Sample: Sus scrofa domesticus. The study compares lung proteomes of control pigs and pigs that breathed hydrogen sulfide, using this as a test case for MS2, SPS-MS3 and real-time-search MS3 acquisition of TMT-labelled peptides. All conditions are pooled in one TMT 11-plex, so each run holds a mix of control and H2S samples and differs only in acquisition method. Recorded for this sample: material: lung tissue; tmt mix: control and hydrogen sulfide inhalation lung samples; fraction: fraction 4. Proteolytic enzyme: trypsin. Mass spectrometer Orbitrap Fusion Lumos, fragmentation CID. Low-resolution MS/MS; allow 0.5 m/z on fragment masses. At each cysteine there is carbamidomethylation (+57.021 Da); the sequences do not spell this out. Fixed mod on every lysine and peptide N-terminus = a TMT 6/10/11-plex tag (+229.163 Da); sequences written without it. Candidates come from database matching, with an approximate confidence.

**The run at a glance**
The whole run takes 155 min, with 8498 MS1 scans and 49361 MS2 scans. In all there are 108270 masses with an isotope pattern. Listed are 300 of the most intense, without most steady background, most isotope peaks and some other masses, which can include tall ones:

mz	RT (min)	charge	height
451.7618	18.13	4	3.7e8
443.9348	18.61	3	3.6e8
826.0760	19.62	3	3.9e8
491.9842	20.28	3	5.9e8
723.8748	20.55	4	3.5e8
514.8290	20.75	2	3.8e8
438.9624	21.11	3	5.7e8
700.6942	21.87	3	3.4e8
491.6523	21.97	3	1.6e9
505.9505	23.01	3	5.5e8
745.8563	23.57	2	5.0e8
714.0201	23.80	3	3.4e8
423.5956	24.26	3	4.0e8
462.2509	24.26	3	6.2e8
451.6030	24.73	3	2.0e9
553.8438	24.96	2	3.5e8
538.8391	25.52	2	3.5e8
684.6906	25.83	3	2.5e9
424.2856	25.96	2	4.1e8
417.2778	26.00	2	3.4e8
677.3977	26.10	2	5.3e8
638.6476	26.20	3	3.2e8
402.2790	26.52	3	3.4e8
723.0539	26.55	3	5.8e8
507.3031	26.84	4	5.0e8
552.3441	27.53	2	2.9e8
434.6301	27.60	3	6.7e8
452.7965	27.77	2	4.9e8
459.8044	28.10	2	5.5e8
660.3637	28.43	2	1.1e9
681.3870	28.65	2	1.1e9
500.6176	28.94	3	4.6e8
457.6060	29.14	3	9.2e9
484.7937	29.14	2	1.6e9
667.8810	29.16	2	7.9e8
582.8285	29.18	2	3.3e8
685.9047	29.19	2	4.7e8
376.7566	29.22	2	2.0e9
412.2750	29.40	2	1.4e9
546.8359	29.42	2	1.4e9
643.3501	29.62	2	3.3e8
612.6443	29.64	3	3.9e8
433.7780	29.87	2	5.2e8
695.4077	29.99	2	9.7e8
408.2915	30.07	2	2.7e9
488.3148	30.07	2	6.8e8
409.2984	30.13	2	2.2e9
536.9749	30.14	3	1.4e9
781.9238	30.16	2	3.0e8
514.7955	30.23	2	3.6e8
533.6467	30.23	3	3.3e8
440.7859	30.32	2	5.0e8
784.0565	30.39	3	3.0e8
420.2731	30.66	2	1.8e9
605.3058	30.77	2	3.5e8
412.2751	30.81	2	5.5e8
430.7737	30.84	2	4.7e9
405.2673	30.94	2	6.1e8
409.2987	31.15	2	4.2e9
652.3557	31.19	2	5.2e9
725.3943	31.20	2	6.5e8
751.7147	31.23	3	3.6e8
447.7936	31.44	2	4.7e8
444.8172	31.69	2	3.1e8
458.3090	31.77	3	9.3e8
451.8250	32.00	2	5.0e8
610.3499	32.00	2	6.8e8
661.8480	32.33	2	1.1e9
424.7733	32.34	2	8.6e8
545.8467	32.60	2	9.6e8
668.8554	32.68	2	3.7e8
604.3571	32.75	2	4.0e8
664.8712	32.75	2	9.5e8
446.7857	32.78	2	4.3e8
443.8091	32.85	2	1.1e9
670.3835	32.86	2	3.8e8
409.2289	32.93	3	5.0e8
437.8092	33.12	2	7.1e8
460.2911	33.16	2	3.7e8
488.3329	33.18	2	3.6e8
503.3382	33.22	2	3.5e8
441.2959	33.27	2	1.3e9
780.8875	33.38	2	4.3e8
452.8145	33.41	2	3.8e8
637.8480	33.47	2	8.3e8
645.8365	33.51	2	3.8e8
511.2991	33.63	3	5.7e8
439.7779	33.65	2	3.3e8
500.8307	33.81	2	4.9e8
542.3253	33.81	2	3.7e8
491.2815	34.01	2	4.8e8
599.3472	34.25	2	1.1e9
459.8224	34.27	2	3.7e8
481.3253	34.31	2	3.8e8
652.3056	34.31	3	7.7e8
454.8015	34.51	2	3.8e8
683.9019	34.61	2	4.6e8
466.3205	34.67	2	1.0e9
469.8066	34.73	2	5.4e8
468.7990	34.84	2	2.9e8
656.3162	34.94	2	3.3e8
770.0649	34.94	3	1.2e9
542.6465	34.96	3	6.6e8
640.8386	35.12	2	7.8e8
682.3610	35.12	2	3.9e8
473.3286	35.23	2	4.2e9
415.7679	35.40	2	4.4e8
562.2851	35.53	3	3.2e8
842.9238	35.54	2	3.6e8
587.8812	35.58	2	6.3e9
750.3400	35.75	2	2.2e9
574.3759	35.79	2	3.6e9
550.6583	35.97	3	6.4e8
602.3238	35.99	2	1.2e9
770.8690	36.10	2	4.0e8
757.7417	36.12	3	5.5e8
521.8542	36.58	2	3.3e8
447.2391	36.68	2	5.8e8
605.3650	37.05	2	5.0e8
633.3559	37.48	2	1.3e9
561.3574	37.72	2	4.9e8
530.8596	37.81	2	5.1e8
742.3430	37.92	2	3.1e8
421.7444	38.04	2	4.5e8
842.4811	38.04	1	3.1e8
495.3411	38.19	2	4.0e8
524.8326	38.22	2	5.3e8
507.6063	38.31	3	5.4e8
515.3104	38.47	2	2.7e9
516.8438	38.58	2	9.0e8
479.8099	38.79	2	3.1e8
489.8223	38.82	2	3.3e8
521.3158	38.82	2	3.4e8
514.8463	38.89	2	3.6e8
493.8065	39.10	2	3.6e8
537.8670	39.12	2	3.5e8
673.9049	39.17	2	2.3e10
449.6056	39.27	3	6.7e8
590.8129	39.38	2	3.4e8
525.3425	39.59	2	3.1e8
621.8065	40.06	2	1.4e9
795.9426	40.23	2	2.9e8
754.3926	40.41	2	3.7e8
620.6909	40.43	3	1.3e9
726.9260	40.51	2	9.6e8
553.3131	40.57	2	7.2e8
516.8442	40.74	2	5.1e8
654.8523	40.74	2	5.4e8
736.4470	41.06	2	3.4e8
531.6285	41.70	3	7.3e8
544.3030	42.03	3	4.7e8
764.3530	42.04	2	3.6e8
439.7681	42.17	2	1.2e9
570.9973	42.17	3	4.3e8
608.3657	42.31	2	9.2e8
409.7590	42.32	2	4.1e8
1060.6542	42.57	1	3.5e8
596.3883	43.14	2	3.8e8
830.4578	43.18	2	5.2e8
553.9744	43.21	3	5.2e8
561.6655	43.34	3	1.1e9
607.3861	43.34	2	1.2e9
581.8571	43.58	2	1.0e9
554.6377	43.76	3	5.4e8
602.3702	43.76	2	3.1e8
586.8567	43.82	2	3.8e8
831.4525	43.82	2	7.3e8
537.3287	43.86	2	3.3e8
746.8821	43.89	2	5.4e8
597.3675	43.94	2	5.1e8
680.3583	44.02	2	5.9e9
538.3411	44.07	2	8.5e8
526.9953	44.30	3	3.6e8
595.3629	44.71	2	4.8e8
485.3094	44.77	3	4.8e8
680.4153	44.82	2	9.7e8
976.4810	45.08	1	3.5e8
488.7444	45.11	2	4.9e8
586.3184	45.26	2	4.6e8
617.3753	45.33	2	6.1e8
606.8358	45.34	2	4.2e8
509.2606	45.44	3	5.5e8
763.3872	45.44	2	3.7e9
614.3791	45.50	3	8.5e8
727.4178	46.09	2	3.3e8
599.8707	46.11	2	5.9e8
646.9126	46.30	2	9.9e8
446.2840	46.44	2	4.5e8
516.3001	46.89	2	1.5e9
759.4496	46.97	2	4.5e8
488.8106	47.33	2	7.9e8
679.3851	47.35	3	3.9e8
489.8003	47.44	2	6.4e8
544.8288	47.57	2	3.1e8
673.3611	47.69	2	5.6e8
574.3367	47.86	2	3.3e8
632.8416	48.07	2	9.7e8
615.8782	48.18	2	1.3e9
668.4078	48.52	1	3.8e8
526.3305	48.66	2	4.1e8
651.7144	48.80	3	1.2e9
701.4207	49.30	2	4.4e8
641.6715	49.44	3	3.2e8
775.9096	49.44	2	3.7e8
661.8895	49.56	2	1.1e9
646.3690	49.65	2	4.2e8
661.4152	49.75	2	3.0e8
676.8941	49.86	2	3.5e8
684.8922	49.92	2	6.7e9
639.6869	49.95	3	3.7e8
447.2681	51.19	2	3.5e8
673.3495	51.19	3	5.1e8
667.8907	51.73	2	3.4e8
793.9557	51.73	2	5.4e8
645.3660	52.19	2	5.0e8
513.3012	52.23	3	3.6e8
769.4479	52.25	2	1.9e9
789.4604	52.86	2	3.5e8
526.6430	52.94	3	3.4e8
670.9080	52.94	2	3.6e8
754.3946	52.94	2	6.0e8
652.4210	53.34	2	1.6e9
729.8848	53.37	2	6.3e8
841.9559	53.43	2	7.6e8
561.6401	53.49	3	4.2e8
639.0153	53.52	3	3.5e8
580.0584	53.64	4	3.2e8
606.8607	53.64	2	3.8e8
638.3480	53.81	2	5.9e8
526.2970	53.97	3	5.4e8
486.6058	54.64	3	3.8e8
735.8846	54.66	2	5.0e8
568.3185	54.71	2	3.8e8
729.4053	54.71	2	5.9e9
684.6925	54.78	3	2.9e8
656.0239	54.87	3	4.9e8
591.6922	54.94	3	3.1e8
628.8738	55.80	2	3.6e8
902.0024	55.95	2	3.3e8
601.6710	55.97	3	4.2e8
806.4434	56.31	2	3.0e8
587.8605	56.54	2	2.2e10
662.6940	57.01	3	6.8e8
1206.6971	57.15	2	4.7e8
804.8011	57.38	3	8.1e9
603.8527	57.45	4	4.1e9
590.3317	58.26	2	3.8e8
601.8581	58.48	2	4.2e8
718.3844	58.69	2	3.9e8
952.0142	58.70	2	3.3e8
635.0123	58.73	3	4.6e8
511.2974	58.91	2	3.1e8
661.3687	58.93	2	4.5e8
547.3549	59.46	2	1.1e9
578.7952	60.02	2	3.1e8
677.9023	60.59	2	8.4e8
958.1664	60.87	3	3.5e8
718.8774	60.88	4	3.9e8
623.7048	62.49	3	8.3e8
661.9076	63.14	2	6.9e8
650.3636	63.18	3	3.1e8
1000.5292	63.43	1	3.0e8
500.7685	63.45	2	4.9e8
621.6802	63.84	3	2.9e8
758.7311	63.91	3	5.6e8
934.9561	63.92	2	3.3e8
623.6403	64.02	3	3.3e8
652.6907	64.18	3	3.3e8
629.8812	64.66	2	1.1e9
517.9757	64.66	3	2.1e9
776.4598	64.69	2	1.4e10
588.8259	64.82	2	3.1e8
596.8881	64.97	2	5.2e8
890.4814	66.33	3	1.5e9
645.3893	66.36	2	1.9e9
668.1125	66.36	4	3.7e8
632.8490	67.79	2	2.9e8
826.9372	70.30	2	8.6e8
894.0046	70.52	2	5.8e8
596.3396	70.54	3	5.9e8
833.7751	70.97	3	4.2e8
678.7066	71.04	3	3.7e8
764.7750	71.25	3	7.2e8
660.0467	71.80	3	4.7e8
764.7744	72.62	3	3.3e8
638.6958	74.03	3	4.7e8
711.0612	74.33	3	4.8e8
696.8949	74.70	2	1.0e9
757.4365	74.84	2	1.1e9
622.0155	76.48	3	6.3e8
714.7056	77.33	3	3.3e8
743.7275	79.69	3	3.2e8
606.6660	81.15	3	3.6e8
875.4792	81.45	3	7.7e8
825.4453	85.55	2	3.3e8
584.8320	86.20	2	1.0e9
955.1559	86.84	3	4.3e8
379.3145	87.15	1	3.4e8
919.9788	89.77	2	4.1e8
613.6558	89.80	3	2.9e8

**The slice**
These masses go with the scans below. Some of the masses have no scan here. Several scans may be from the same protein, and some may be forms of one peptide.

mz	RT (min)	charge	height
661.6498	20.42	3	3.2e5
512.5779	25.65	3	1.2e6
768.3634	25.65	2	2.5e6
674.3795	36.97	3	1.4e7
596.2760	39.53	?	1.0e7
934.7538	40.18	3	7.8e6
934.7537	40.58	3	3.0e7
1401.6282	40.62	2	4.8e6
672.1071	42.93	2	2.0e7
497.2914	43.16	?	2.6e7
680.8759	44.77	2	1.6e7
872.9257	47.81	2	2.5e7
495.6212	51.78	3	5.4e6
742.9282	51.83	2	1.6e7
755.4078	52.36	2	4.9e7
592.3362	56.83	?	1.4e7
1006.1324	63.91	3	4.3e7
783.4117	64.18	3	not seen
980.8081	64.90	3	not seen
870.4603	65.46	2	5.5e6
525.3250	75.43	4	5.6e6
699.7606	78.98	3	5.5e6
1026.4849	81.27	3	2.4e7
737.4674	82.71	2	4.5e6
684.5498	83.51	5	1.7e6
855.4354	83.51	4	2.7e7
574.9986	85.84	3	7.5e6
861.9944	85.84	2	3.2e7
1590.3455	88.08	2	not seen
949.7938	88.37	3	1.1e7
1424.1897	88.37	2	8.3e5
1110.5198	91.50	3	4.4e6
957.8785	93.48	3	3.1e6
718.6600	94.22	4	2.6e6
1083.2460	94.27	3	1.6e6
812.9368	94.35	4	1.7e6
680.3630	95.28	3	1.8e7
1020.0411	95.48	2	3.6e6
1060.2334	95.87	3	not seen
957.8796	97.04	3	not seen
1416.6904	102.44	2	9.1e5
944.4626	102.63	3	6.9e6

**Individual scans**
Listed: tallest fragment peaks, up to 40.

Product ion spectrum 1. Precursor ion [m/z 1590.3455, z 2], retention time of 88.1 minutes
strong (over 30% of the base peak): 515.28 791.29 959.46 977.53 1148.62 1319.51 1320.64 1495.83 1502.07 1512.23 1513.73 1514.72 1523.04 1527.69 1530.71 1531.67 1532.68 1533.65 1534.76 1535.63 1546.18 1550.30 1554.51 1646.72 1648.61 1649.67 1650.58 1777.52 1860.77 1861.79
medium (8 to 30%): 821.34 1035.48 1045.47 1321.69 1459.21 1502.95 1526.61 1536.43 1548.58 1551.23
Best candidate: GIDIYSVGIGDVDDQQLVQITGTADK selected as M+1 - 50% / GIDIYSVGIGDVDDQ[Deamidated]QLVQITGTADK - 15% / GIDIYSVGIGDVDDQQ[Deamidated]LVQITGTADK - 5%
Assignments (first sequence): 821.34 (y6), 1530.71 (y12), 515.28 (b3), 791.29 (b5), 977.53 (b7), 1319.51 (b11), 1648.61 (b14), 1045.47 (y8-NH3), 959.46 (b7-H2O)

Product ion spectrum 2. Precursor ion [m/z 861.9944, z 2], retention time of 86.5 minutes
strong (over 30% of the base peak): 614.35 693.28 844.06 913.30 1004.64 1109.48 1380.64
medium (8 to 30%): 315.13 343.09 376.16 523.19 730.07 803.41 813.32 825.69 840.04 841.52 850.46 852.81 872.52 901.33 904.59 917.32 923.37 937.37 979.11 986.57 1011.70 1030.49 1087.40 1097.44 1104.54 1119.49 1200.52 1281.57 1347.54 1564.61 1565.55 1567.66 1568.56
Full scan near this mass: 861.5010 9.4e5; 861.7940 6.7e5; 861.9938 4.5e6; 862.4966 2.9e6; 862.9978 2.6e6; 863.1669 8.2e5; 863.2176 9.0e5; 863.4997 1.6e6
Best candidate: IVGDWTEGLFK - 99%
Assignments: 376.16 (y1), 523.19 (y2), 693.28 (y4), 923.37 (y6), 1109.48 (y7), 1281.57 (y9), 1380.64 (y10), 343.09 (b1), 614.35 (b4), 901.33 (b6), 1030.49 (b7), 1087.40 (b8), 1200.52 (b9), 1347.54 (b10), 315.13 (a1), 852.81 (prec-H2O 2+)

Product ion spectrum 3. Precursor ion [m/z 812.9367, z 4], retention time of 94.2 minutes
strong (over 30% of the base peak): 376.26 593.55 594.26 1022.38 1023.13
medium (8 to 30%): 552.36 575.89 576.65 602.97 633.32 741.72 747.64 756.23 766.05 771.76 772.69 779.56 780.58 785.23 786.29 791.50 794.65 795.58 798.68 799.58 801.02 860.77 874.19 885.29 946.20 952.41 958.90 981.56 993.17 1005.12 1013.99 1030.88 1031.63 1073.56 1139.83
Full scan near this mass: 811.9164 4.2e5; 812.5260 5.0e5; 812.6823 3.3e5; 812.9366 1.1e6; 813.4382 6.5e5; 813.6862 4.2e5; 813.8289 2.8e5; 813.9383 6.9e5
Best candidate: ELSALGSDTTPLPSWAALNSSTWGSLK selected as M+1 - 60%
Assignments: 376.26 (y1), 633.32 (y4), 1022.38 (y17 2+), 1073.56 (y18 2+), 747.64 (b13-H2O 2+)

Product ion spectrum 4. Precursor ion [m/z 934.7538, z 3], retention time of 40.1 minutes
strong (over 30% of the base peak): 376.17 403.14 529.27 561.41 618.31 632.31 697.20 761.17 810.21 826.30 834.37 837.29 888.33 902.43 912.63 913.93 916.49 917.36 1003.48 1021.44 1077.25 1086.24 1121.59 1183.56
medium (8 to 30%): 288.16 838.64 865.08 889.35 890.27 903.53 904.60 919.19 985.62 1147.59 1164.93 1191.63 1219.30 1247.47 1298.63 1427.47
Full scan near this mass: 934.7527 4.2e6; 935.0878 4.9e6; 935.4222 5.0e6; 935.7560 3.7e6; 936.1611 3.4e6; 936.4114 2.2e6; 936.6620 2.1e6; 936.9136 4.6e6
Best candidate: VAEPAENDQDEQDENGAEASADLR - 99%
Assignments: 288.16 (y2), 403.14 (y3), 561.41 (y5), 632.31 (y6), 761.17 (y7), 889.35 (y9), 1003.48 (y10), 1247.47 (y12), 810.21 (y15 2+), 529.27 (b3), 826.30 (b6), 1183.56 (b9), 1298.63 (b10), 1427.47 (b11), 1021.44 (b17 2+), 1086.24 (b18 2+), 1121.59 (b19 2+), 1164.93 (b20 2+), 1191.63 (b21-H2O 2+)

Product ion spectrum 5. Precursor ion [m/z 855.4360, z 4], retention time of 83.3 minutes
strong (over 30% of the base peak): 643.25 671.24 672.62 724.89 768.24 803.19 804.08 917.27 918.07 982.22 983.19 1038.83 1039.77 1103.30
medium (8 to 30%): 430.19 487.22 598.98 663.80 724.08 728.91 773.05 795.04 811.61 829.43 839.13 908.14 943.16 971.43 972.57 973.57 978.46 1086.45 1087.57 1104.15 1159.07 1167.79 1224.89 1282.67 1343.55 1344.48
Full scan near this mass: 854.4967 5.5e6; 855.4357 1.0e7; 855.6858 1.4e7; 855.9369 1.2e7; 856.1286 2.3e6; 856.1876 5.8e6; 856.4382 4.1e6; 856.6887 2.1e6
Best candidate: SLGPSWNDQELEDLASYPLDHHLVQLGR - 99%
Assignments: 803.19 (y14 2+), 917.27 (y16 2+), 982.22 (y17 2+), 1038.83 (y18 2+), 1103.30 (y19 2+), 1224.89 (y21 2+), 978.46 (y25 3+), 430.19 (b2), 487.22 (b3), 671.24 (b5), 971.43 (b7), 1086.45 (b8), 1343.55 (b10), 728.91 (b11 2+), 943.16 (b15 2+), 829.43 (a6), 1087.57 (b8 M+1), 1344.48 (b10 M+1)

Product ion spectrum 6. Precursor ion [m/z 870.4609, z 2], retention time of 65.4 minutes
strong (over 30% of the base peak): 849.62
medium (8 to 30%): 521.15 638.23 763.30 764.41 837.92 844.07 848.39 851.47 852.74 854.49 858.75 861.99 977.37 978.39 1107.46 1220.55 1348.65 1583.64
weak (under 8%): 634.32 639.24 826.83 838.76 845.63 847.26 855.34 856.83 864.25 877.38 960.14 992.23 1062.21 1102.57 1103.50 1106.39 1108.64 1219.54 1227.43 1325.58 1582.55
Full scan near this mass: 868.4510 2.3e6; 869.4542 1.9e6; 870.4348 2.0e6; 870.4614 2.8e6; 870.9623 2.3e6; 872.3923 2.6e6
Best candidate: YQLEIPENFTTR - 90%
Assignments: 638.23 (y5), 864.25 (y7), 977.37 (y8), 1106.39 (y9), 1219.54 (y10), 521.15 (b2), 634.32 (b3), 763.30 (b4), 1102.57 (b7), 847.26 (y7-NH3), 848.39 (a5)

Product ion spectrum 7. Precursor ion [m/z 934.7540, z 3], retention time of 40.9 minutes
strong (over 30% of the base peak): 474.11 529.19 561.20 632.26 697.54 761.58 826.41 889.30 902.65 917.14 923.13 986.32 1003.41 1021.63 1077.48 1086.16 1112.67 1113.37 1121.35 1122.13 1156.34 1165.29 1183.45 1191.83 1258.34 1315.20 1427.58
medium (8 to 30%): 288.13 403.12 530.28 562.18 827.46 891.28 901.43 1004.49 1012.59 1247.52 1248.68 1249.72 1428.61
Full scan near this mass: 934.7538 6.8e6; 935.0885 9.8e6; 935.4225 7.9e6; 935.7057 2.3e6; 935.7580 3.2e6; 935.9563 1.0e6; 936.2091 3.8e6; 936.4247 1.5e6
Same precursor as scan 4. Recurring here: scan 4's b20 2+, y2, y3, y5, y6, y9, y10 and y12.
Best candidate: VAEPAENDQDEQDENGAEASADLR - 99%
Assignments: 288.13 (y2), 403.12 (y3), 474.11 (y4), 561.20 (y5), 632.26 (y6), 889.30 (y9), 1003.41 (y10), 1247.52 (y12), 529.19 (b3), 826.41 (b6), 1183.45 (b9), 1427.58 (b11), 986.32 (b16 2+), 1021.63 (b17 2+), 1086.16 (b18 2+), 1121.35 (b19 2+), 1165.29 (b20 2+), 1258.34 (b22 2+), 891.28 (b14-H2O 2+), 1012.59 (b17-H2O 2+), 1112.67 (b19-H2O 2+), 530.28 (b3 M+1), 562.18 (y5 M+1), 827.46 (b6 M+1), 1004.49 (y10 M+1), 1248.68 (y12 M+1), 1428.61 (b11 M+1)

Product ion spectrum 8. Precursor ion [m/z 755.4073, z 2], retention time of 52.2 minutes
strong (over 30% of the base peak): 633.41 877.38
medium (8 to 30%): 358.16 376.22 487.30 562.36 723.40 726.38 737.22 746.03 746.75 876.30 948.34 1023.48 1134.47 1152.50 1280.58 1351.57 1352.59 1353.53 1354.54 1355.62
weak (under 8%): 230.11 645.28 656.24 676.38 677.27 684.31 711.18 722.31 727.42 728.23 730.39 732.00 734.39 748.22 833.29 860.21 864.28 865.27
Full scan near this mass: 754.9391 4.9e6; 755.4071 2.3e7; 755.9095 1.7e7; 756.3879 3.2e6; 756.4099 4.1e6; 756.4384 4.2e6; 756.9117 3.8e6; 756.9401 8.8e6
Best candidate: QEFQDAWK - 99%
Assignments: 376.22 (y1), 562.36 (y2), 633.41 (y3), 748.22 (y4), 876.30 (y5), 1023.48 (y6), 1152.50 (y7), 358.16 (b1), 487.30 (b2), 877.38 (b5), 948.34 (b6), 1134.47 (b7), 730.39 (y4-H2O), 860.21 (b5-NH3), 734.39 (a4)

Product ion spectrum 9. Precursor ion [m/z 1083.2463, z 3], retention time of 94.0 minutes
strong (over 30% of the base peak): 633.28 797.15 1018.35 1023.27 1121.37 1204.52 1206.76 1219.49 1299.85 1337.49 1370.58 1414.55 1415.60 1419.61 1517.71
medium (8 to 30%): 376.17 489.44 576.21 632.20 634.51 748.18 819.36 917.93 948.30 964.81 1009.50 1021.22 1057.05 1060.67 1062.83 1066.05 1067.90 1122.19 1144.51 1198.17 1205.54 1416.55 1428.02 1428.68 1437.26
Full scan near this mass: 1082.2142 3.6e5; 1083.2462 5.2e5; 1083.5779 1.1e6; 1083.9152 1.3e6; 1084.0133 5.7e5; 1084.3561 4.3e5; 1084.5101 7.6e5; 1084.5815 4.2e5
Best candidate: ELSALGSDTTPLPSWAALNSSTWGSLK - 90%
Assignments: 376.17 (y1), 489.44 (y2), 576.21 (y3), 633.28 (y4), 819.36 (y5), 917.93 (y15 2+), 1204.52 (b10), 1414.55 (b12), 1121.37 (b20 2+), 1428.02 (b26-H2O 2+ or b26-NH3 2+), 1205.54 (b10 M+1)

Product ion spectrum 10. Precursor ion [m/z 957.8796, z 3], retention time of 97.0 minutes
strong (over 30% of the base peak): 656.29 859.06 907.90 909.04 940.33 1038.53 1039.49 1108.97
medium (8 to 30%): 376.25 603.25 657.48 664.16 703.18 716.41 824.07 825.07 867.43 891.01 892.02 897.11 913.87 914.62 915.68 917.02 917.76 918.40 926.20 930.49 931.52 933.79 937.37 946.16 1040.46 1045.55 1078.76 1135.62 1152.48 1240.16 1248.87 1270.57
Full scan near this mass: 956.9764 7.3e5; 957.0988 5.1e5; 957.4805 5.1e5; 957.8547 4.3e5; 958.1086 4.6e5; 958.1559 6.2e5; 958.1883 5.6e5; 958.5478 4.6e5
Best candidate: FLILITDGEAQDVVKDPAEALR - 90%
Assignments: 656.29 (y6), 664.16 (y10 2+), 913.87 (y15 2+), 1078.76 (y18 2+), 603.25 (b3), 716.41 (b4), 930.49 (b6), 1045.55 (b7), 1108.97 (b16 2+), 657.48 (y6 M+1)

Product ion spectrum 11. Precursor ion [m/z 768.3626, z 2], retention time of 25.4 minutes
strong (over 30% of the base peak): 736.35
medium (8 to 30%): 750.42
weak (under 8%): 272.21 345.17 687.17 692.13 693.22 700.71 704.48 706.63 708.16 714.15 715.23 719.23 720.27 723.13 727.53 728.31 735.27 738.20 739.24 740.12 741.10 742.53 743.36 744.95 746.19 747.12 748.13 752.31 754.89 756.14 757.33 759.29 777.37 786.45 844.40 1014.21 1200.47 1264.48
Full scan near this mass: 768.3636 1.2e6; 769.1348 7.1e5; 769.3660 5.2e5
Best candidate: DIQEESGM[Oxidation]EPR - 90%
Assignments: 272.21 (y2), 692.13 (y6), 345.17 (b1), 844.40 (b5), 1264.48 (b9), 759.29 (prec-H2O 2+)

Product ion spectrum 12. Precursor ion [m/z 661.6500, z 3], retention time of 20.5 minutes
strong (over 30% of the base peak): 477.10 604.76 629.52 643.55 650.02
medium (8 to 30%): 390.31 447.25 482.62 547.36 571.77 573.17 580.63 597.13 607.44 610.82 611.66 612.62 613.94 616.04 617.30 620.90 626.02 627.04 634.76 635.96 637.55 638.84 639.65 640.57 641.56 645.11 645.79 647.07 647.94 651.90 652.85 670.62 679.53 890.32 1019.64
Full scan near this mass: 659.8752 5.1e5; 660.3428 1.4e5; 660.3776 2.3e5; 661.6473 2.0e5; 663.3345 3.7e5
Best candidate: EGPHEGGAEDISQGSGAR - 90%
Assignments: 390.31 (y4), 447.25 (y5), 890.32 (y9), 1019.64 (y10), 547.36 (b9 2+), 604.76 (b10 2+)

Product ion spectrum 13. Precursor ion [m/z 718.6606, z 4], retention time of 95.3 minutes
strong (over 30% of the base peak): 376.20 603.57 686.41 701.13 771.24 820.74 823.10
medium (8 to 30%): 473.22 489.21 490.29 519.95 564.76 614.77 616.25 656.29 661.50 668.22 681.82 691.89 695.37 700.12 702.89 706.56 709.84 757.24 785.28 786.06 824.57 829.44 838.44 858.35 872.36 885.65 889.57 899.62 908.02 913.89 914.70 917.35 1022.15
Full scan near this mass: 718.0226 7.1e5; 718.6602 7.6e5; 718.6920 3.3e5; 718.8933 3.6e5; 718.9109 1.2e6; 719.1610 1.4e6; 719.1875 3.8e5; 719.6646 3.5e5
Same neutral mass as scan 10, at another charge, but 2 min earlier. Recurring here: that scan's b3, y6 and y15 2+.
Best candidate: FLILITDGEAQDVVKDPAEALR - 99%
Assignments: 656.29 (y6), 771.24 (y7), 564.76 (y8 2+), 785.28 (y12 2+), 820.74 (y13 2+), 885.65 (y14 2+), 913.89 (y15 2+), 1022.15 (y17 2+), 681.82 (y17 3+), 757.24 (y19 3+), 603.57 (b3), 829.44 (b5), 823.10 (b13 2+), 872.36 (b14 2+)

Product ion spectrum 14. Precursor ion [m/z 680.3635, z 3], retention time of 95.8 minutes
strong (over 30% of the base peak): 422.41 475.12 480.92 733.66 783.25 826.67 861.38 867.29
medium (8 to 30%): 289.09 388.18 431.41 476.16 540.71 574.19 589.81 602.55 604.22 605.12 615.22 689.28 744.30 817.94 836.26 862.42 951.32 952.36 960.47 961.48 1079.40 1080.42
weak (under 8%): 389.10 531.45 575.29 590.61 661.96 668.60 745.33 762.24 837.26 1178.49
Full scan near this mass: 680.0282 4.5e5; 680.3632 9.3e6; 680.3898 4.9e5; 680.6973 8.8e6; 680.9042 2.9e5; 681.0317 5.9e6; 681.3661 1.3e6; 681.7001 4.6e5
Best candidate: NFLASVVQDFDVSVNR - 99%
Assignments: 289.09 (y2), 388.18 (y3), 475.12 (y4), 574.19 (y5), 689.28 (y6), 836.26 (y7), 951.32 (y8), 1079.40 (y9), 540.71 (y9 2+), 1178.49 (y10), 589.81 (y10 2+), 604.22 (b3), 762.24 (b5), 861.38 (b6), 960.47 (b7), 480.92 (b7 2+), 602.55 (b9 2+), 733.66 (b11 2+), 783.25 (b12 2+), 826.67 (b13 2+), 744.30 (b5-H2O), 389.10 (y3 M+1), 575.29 (y5 M+1), 837.26 (y7 M+1), 862.42 (b6 M+1), 952.36 (y8 M+1), 1080.42 (y9 M+1)

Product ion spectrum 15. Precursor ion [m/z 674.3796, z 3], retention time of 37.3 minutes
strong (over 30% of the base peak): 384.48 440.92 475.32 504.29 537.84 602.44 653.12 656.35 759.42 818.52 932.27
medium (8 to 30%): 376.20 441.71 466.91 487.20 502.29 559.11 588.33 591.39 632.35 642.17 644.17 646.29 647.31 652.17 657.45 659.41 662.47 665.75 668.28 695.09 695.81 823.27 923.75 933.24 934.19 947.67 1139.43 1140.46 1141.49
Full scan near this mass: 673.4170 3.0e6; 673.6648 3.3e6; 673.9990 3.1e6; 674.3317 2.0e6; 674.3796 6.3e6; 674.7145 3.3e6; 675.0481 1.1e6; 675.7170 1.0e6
Best candidate: KESEAAEWQQK - 99%
Assignments: 376.20 (y1), 504.29 (y2), 632.35 (y3), 818.52 (y4), 947.67 (y5), 653.12 (y9 2+), 932.27 (b4), 466.91 (b4 2+), 502.29 (b5 2+), 537.84 (b6 2+), 602.44 (b7 2+), 695.81 (b8 2+), 759.42 (b9 2+), 823.27 (b10 2+), 487.20 (y2-NH3), 933.24 (b4 M+1)

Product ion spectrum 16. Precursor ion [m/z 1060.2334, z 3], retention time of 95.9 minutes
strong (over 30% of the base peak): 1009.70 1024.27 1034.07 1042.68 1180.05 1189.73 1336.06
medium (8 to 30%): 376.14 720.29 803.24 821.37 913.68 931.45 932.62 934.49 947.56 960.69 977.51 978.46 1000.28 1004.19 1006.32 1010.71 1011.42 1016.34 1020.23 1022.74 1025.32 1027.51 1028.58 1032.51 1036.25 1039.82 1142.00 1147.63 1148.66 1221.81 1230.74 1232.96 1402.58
Best candidate: GIDIYSVGIGDVDDQQLVQITGTADK - 90%
Assignments: 376.14 (y1), 720.29 (y5), 821.37 (y6), 934.49 (y7), 977.51 (b7), 1147.63 (b9), 1009.70 (b17 2+), 1180.05 (b20 2+), 1142.00 (y20-H2O 2+), 1016.34 (y17 2+ or b8-H2O), 1402.58 (b25 2+ or y11), 978.46 (b7 M+1), 1148.66 (b9 M+1)

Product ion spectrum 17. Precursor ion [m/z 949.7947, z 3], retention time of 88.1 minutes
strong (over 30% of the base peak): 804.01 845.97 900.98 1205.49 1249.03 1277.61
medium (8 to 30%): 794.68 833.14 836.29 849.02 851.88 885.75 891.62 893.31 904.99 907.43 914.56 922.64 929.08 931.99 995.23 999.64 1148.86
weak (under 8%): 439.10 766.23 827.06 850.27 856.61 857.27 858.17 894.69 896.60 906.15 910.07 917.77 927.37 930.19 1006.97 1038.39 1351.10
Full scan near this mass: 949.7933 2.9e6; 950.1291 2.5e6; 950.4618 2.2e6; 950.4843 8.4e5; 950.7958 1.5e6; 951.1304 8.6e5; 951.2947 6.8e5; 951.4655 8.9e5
Best candidate: GVEIEGPLSAETNWDIAHM[Oxidation]ISGFE - 90%
Assignments: 439.10 (y4), 836.29 (y7), 907.43 (y8), 833.14 (y14 2+), 857.27 (b14 2+), 914.56 (b15 2+), 1148.86 (b19 2+), 1205.49 (b20 2+), 1249.03 (b21 2+), 1277.61 (b22 2+), 1351.10 (b23 2+), 893.31 (b7-H2O)

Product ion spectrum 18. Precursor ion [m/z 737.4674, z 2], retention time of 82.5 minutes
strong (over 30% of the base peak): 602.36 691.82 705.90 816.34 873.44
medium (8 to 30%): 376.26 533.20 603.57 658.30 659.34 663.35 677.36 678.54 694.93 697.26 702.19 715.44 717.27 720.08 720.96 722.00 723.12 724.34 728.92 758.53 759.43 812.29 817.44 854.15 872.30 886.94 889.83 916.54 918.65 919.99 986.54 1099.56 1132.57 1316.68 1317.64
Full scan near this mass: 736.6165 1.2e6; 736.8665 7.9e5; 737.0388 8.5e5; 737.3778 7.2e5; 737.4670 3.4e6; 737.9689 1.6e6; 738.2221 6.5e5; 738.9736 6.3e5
Best candidate: ISEVVDLLK - 95%
Assignments: 376.26 (y1), 602.36 (y3), 717.27 (y4), 816.34 (y5), 658.30 (b4), 872.30 (b6), 817.44 (y5 M+1)

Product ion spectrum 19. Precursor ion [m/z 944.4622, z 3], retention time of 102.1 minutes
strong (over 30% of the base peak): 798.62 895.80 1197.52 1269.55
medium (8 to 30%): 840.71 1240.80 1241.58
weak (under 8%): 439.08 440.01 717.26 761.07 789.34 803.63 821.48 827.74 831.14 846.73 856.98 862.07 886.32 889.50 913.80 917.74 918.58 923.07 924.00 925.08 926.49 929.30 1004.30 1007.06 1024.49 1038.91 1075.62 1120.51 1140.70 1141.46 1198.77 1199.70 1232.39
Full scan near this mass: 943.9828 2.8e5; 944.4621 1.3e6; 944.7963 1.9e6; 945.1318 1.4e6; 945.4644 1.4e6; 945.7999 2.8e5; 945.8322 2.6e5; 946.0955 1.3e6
Compared with scan 17, the neutral mass is about 16.00 Da lighter. Shared peaks include scan 17's b14 2+ and y4. Shifted by that mass, divided by the ion's charge: scan 17's b19 2+ to 1140.70, b20 2+ to 1197.52, b21 2+ to 1240.80, b22 2+ to 1269.55.
Best candidate: GVEIEGPLSAETNWDIAHMISGFE - 90%
Assignments: 439.08 (y4), 761.07 (y13 2+), 1024.49 (b8), 856.98 (b14 2+), 1140.70 (b19 2+), 1197.52 (b20 2+), 1240.80 (b21 2+), 1269.55 (b22 2+), 440.01 (y4 M+1)

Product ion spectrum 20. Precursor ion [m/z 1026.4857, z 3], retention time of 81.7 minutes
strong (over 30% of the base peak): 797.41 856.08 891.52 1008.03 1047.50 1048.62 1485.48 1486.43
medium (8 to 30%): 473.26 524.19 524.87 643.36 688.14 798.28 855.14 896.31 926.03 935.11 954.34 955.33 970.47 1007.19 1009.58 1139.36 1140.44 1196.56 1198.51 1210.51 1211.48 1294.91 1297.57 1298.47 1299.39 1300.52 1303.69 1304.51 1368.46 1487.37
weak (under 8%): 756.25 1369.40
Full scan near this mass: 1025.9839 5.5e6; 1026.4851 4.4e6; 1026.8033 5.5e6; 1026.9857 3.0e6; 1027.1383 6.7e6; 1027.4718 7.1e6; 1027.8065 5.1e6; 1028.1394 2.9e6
Best candidate: GDAAAAAAAAAGAGAEAPAGAGAGDGTETESMAR selected as M+3 - 60%
Assignments: 473.26 (b3), 970.47 (b10), 926.03 (b22 2+), 1047.50 (b25 2+)

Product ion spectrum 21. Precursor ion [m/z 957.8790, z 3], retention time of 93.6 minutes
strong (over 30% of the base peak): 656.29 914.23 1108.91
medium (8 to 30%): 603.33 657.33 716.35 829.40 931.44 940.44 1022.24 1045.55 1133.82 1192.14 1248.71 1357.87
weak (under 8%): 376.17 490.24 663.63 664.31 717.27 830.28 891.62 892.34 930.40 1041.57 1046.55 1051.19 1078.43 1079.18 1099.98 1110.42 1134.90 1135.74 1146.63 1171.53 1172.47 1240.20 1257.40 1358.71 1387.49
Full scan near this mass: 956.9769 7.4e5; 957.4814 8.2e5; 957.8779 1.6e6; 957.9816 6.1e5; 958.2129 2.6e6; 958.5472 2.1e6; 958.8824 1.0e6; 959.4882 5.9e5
The same precursor as scan 10, but 3 min earlier. Recurring here: scan 10's b3, b6, b7, b16 2+, y6, y15 2+ and y18 2+.
Best candidate: FLILITDGEAQDVVKDPAEALR - 90%
Assignments: 656.29 (y6), 914.23 (y15 2+), 1022.24 (y17 2+), 1078.43 (y18 2+), 1192.14 (y20 2+), 490.24 (b2), 603.33 (b3), 829.40 (b5), 930.40 (b6), 1045.55 (b7), 1051.19 (b15 2+), 1108.91 (b16 2+), 1257.40 (b19 2+), 716.35 (b4 or b11 2+), 657.33 (y6 M+1), 830.28 (b5 M+1), 1046.55 (b7 M+1)

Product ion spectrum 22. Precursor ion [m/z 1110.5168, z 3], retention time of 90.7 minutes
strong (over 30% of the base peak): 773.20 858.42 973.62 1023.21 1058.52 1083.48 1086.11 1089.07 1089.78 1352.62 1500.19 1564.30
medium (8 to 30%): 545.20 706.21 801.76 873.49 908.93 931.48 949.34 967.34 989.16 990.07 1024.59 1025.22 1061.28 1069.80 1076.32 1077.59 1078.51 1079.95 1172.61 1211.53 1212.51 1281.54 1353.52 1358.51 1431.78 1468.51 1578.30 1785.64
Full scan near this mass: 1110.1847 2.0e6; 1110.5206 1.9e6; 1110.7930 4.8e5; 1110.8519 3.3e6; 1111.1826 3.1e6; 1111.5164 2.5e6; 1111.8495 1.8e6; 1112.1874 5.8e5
Best candidate: FTLDCTHPVEDGIM[Oxidation]DAAN[Deamidated]FEQFLQER - 35% / FTLDCTHPVEDGIM[Oxidation]DAANFEQ[Deamidated]FLQER - 20% / FTLDCTHPVEDGIM[Oxidation]DAANFEQFLQER selected as M+1 - 10% / FTLDCTHPVEDGIM[Oxidation]DAANFEQFLQ[Deamidated]ER - 5%
Assignments (first sequence): 545.20 (y4), 949.34 (y7), 1211.53 (y9), 1468.51 (y12), 1785.64 (y15), 706.21 (b4), 967.34 (b6), 773.20 (b11 2+), 801.76 (b12 2+), 931.48 (b14 2+), 989.16 (b15 2+), 1024.59 (b16 2+), 1578.30 (b25 2+), 1078.51 (y8-H2O)

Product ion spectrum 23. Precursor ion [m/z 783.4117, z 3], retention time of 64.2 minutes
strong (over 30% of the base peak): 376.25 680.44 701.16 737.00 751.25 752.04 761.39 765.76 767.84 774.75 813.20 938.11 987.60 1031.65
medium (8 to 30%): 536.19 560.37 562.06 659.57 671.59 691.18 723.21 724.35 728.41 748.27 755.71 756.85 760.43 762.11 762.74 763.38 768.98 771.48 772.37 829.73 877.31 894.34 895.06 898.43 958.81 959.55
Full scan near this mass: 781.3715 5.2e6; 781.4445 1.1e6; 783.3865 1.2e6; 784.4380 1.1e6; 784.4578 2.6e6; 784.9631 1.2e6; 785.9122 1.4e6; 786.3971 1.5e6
Best candidate: no confident match

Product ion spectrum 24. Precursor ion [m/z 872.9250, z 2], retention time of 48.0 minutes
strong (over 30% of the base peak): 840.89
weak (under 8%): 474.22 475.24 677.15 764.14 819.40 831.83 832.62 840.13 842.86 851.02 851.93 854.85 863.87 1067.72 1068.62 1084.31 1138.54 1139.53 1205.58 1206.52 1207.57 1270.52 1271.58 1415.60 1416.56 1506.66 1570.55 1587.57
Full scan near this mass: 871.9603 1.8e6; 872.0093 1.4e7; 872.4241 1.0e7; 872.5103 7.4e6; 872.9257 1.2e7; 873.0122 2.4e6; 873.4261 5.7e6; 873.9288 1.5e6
Best candidate: YM[Oxidation]SQSEIADAIDR selected as M+1 - 50% / VM[Oxidation]SDTEYAEWLR - 10%
Assignments (first sequence): 474.22 (y4), 1270.52 (b9), 475.24 (y4 M+1)

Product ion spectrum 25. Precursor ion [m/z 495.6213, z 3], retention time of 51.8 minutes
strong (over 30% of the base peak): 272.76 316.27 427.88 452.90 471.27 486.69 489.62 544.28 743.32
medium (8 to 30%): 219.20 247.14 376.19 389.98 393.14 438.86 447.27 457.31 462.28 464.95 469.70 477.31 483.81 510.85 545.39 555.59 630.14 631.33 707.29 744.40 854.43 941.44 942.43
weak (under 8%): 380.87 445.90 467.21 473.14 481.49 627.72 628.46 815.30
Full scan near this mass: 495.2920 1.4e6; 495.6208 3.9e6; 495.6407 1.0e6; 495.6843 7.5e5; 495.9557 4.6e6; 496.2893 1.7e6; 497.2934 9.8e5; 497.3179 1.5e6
Best candidate: VSQYFSPAK - 99%
Assignments: 376.19 (y1), 447.27 (y2), 631.33 (y4), 316.27 (y4 2+), 389.98 (y5 2+), 707.29 (b4), 854.43 (b5), 427.88 (b5 2+), 555.59 (b8 2+), 380.87 (y5-H2O 2+), 510.85 (b7-H2O 2+), 272.76 (y3 2+ or b3 2+), 462.28 (b6-H2O 2+ or y6-H2O 2+), 471.27 (y6 2+ or b6 2+), 544.28 (y3 or b3), 941.44 (y6 or b6), 489.62 (prec-H2O 3+)

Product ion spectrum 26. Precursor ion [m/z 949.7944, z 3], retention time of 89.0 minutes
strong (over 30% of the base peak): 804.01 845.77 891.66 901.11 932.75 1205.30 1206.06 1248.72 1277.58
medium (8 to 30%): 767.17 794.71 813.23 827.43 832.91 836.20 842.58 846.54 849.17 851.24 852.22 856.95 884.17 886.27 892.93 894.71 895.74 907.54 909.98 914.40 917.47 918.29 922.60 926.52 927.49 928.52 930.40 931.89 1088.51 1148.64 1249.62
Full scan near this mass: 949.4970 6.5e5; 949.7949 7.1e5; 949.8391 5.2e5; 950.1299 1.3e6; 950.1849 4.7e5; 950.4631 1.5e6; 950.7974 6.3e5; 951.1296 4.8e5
Same precursor as scan 17. Recurring here: scan 17's b14 2+, b15 2+, b19 2+, b20 2+, b21 2+, b22 2+, y7 and y8.
Best candidate: GVEIEGPLSAETNWDIAHM[Oxidation]ISGFE - 90%
Assignments: 836.20 (y7), 907.54 (y8), 856.95 (b14 2+), 914.40 (b15 2+), 1148.64 (b19 2+), 1205.30 (b20 2+), 1248.72 (b21 2+), 1277.58 (b22 2+)

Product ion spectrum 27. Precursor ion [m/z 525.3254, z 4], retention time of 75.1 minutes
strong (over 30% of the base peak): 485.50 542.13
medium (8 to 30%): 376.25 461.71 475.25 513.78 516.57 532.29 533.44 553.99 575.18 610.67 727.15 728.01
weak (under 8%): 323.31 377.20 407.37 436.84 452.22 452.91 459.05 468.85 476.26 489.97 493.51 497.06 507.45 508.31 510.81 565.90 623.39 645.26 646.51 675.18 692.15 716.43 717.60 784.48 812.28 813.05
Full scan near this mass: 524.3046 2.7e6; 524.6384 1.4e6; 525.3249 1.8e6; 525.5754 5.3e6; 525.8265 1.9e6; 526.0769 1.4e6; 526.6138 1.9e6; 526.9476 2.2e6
Best candidate: LREELVHIYAIGVK - 99%
Assignments: 376.25 (y1), 475.25 (y2), 532.29 (y3), 716.43 (y5), 553.99 (b7 2+), 610.67 (b8 2+), 461.71 (b9 3+), 542.13 (b12 3+), 575.18 (b13 3+), 485.50 (b6 2+ or b10 3+), 377.20 (y1 M+1), 476.26 (y2 M+1), 533.44 (y3 M+1)

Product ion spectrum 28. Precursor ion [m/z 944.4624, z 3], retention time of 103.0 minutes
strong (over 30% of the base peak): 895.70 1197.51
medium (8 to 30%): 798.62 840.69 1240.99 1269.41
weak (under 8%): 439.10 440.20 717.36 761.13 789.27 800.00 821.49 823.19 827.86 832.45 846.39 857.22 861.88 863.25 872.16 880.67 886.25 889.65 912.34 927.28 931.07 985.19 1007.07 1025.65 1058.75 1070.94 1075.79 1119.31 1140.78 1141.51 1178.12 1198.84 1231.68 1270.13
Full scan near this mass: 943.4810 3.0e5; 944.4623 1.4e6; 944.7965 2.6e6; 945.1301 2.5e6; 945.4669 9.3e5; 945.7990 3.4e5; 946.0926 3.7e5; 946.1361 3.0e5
Same precursor as scan 19. Shared peaks include scan 19's b14 2+, b19 2+, b20 2+, b21 2+, b22 2+ and y4.
Best candidate: GVEIEGPLSAETNWDIAHMISGFE - 90%
Assignments: 439.10 (y4), 857.22 (b14 2+), 1140.78 (b19 2+), 1197.51 (b20 2+), 1240.99 (b21 2+), 1269.41 (b22 2+), 895.70 (y16-H2O 2+ or b23 3+), 440.20 (y4 M+1)

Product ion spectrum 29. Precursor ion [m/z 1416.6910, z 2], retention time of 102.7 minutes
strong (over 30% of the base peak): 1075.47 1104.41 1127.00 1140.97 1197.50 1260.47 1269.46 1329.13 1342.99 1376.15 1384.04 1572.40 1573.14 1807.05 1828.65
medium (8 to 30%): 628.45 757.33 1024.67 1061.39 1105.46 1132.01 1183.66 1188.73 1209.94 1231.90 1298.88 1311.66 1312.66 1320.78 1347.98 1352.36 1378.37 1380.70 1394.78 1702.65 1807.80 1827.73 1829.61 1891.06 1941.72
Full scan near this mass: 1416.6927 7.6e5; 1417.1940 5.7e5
Best candidate: GVEIEGPLSAETNWDIAHMISGFE selected as M+1 - 85%
Assignments: 628.45 (b4), 757.33 (b5), 1024.67 (b8), 1311.66 (b11), 1827.73 (b15), 1269.46 (b22 2+), 1342.99 (b23 2+), 1702.65 (y15-H2O), 1394.78 (b12-H2O), 1312.66 (b11 M+1)

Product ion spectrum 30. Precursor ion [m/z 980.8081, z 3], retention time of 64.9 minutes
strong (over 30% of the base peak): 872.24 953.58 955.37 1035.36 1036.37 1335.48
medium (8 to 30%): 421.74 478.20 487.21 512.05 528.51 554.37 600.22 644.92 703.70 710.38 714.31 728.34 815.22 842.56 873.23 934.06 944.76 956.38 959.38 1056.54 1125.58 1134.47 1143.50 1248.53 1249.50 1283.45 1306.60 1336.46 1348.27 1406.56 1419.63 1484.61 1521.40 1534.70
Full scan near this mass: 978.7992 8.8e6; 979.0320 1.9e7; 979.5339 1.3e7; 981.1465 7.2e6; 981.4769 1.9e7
Best candidate: EQINQLTSYIDASNVYGSSEHEAR - 99%
Assignments: 512.05 (y4), 728.34 (y6), 815.22 (y7), 872.24 (y8), 1035.36 (y9), 1134.47 (y10), 1248.53 (y11), 1335.48 (y12), 1406.56 (y13), 703.70 (y13 2+), 487.21 (b2), 600.22 (b3), 714.31 (b4), 421.74 (b5 2+), 955.37 (b6), 478.20 (b6 2+), 1056.54 (b7), 1143.50 (b8), 1306.60 (b9), 1419.63 (b10), 1534.70 (b11), 953.58 (b15 2+), 1283.45 (b21 2+), 1348.27 (b22 2+), 934.06 (y17-H2O 2+), 1125.58 (b8-H2O), 873.23 (y8 M+1), 956.38 (b6 M+1), 1036.37 (y9 M+1), 1336.46 (y12 M+1)

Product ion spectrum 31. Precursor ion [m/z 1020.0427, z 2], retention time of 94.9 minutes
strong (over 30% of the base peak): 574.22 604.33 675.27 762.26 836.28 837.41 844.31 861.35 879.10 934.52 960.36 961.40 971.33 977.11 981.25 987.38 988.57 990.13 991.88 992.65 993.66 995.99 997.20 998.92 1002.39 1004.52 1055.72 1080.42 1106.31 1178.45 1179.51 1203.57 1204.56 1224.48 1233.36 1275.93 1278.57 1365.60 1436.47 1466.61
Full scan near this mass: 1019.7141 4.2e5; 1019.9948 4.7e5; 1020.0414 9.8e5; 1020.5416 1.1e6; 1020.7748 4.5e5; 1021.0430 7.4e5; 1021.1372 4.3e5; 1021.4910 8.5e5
Same neutral mass as scan 14, in a different charge state. Shared peaks include that scan's b3, b5, b6, b7, y5, y7 and y10.
Best candidate: NFLASVVQDFDVSVNR - 90%
Assignments: 574.22 (y5), 836.28 (y7), 1178.45 (y10), 604.33 (b3), 675.27 (b4), 762.26 (b5), 861.35 (b6), 960.36 (b7), 1203.57 (b9), 961.40 (b7 M+1)

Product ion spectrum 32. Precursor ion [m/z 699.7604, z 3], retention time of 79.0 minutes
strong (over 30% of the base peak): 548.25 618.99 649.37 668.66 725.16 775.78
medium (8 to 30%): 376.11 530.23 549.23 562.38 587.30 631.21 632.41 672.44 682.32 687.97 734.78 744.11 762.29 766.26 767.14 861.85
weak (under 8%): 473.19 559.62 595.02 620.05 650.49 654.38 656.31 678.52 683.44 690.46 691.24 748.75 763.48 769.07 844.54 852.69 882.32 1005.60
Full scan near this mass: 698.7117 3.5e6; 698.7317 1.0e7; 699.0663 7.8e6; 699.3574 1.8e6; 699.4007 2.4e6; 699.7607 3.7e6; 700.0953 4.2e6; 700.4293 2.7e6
Best candidate: INAGTPQVLLVLTDGK - 90%
Assignments: 376.11 (y1), 548.25 (y3), 649.37 (y4), 762.29 (y5), 562.38 (b9 2+), 618.99 (b10 2+), 668.66 (b11 2+), 725.16 (b12 2+), 775.78 (b13 2+), 861.85 (b15 2+), 530.23 (y3-H2O), 631.21 (y4-H2O), 844.54 (y6-NH3), 766.26 (b6-NH3 or b13-H2O 2+), 549.23 (y3 M+1), 650.49 (y4 M+1), 763.48 (y5 M+1)

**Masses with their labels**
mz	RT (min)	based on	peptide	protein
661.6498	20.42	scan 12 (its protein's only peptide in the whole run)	EGPHEGGAEDISQGSGAR	C2H2-type domain-containing protein (A0A8D0QGE4) (rests on one peptide)
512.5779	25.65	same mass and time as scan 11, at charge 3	DIQEESGM[Oxidation]EPR	ZMPSTE24
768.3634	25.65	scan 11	DIQEESGM[Oxidation]EPR	ZMPSTE24
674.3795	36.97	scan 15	KESEAAEWQQK	MSN
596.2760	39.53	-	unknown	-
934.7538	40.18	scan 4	VAEPAENDQDEQDENGAEASADLR	MSN
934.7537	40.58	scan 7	VAEPAENDQDEQDENGAEASADLR	MSN
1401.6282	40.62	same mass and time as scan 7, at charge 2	VAEPAENDQDEQDENGAEASADLR	MSN
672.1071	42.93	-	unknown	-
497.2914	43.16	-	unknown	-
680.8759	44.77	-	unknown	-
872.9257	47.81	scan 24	YM[Oxidation]SQSEIADAIDR selected as M+1 (uncertain)	COL6A6, if the peptide is right
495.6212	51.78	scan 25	VSQYFSPAK	COL6A6
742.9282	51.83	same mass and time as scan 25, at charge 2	VSQYFSPAK	COL6A6
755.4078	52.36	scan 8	QEFQDAWK	CYBB
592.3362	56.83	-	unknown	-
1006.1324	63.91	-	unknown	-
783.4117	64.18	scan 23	unknown	-
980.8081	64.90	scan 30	EQINQLTSYIDASNVYGSSEHEAR	PXDN
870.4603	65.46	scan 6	YQLEIPENFTTR	DNA mismatch repair protein (A0A8D1R0T4)
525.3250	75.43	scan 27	LREELVHIYAIGVK	COL6A6
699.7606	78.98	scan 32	INAGTPQVLLVLTDGK	COL6A6
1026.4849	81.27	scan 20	GDAAAAAAAAAGAGAEAPAGAGAGDGTETESMAR selected as M+3 (uncertain)	ZMPSTE24, if the peptide is right
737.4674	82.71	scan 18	ISEVVDLLK	DNA mismatch repair protein (A0A8D1R0T4)
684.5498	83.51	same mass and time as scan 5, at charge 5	SLGPSWNDQELEDLASYPLDHHLVQLGR	COL6A6
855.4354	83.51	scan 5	SLGPSWNDQELEDLASYPLDHHLVQLGR	COL6A6
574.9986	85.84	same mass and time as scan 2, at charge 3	IVGDWTEGLFK	CYBB
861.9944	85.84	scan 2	IVGDWTEGLFK	CYBB
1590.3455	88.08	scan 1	GIDIYSVGIGDVDDQQLVQITGTADK selected as M+1 (only a guess)	COL6A6, if the peptide is right
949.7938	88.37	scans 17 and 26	GVEIEGPLSAETNWDIAHM[Oxidation]ISGFE	Proteasome subunit beta (A0A480NC04)
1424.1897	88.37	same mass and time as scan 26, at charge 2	GVEIEGPLSAETNWDIAHM[Oxidation]ISGFE	Proteasome subunit beta (A0A480NC04)
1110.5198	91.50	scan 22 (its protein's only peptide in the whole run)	FTLDCTHPVEDGIM[Oxidation]DAAN[Deamidated]FEQFLQER (only a guess)	RPL22, if the peptide is right (rests on one peptide)
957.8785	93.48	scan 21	FLILITDGEAQDVVKDPAEALR	COL6A6
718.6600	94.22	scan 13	FLILITDGEAQDVVKDPAEALR	COL6A6
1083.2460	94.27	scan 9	ELSALGSDTTPLPSWAALNSSTWGSLK	SNX8
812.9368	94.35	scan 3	ELSALGSDTTPLPSWAALNSSTWGSLK selected as M+1 (uncertain)	SNX8, if the peptide is right
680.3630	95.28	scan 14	NFLASVVQDFDVSVNR	COL6A6
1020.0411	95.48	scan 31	NFLASVVQDFDVSVNR	COL6A6
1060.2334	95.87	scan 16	GIDIYSVGIGDVDDQQLVQITGTADK	COL6A6
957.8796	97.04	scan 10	FLILITDGEAQDVVKDPAEALR	COL6A6
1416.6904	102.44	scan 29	GVEIEGPLSAETNWDIAHMISGFE selected as M+1	Proteasome subunit beta (A0A480NC04)
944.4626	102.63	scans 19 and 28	GVEIEGPLSAETNWDIAHMISGFE	Proteasome subunit beta (A0A480NC04)

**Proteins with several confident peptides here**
- Scans 2 and 8: 2 peptides of NADPH oxidase 2 (CYBB, P52649). These scans cover residues 357-367 and 374-381 of its 570 residues.
- Scans 4, 7 and 15: 2 peptides of Moesin (MSN, A0A287AK19). These scans cover residues 490-500 and 524-547 of its 664 residues.
- Scans 5, 10, 13, 14, 16, 21, 25, 27, 31 and 32: 7 peptides of Collagen type VI alpha 6 chain (COL6A6, A0A4X1UYQ5). These scans cover residues 558-571, 706-714, 723-744, 1019-1034, 1096-1111, 1127-1152 and 2117-2144 of its 2268 residues. Scans 1 and 24 may belong here too.
- Scans 6 and 18: 2 peptides of DNA mismatch repair protein (A0A8D1R0T4). These scans cover residues 807-815 and 979-990 of its 1363 residues.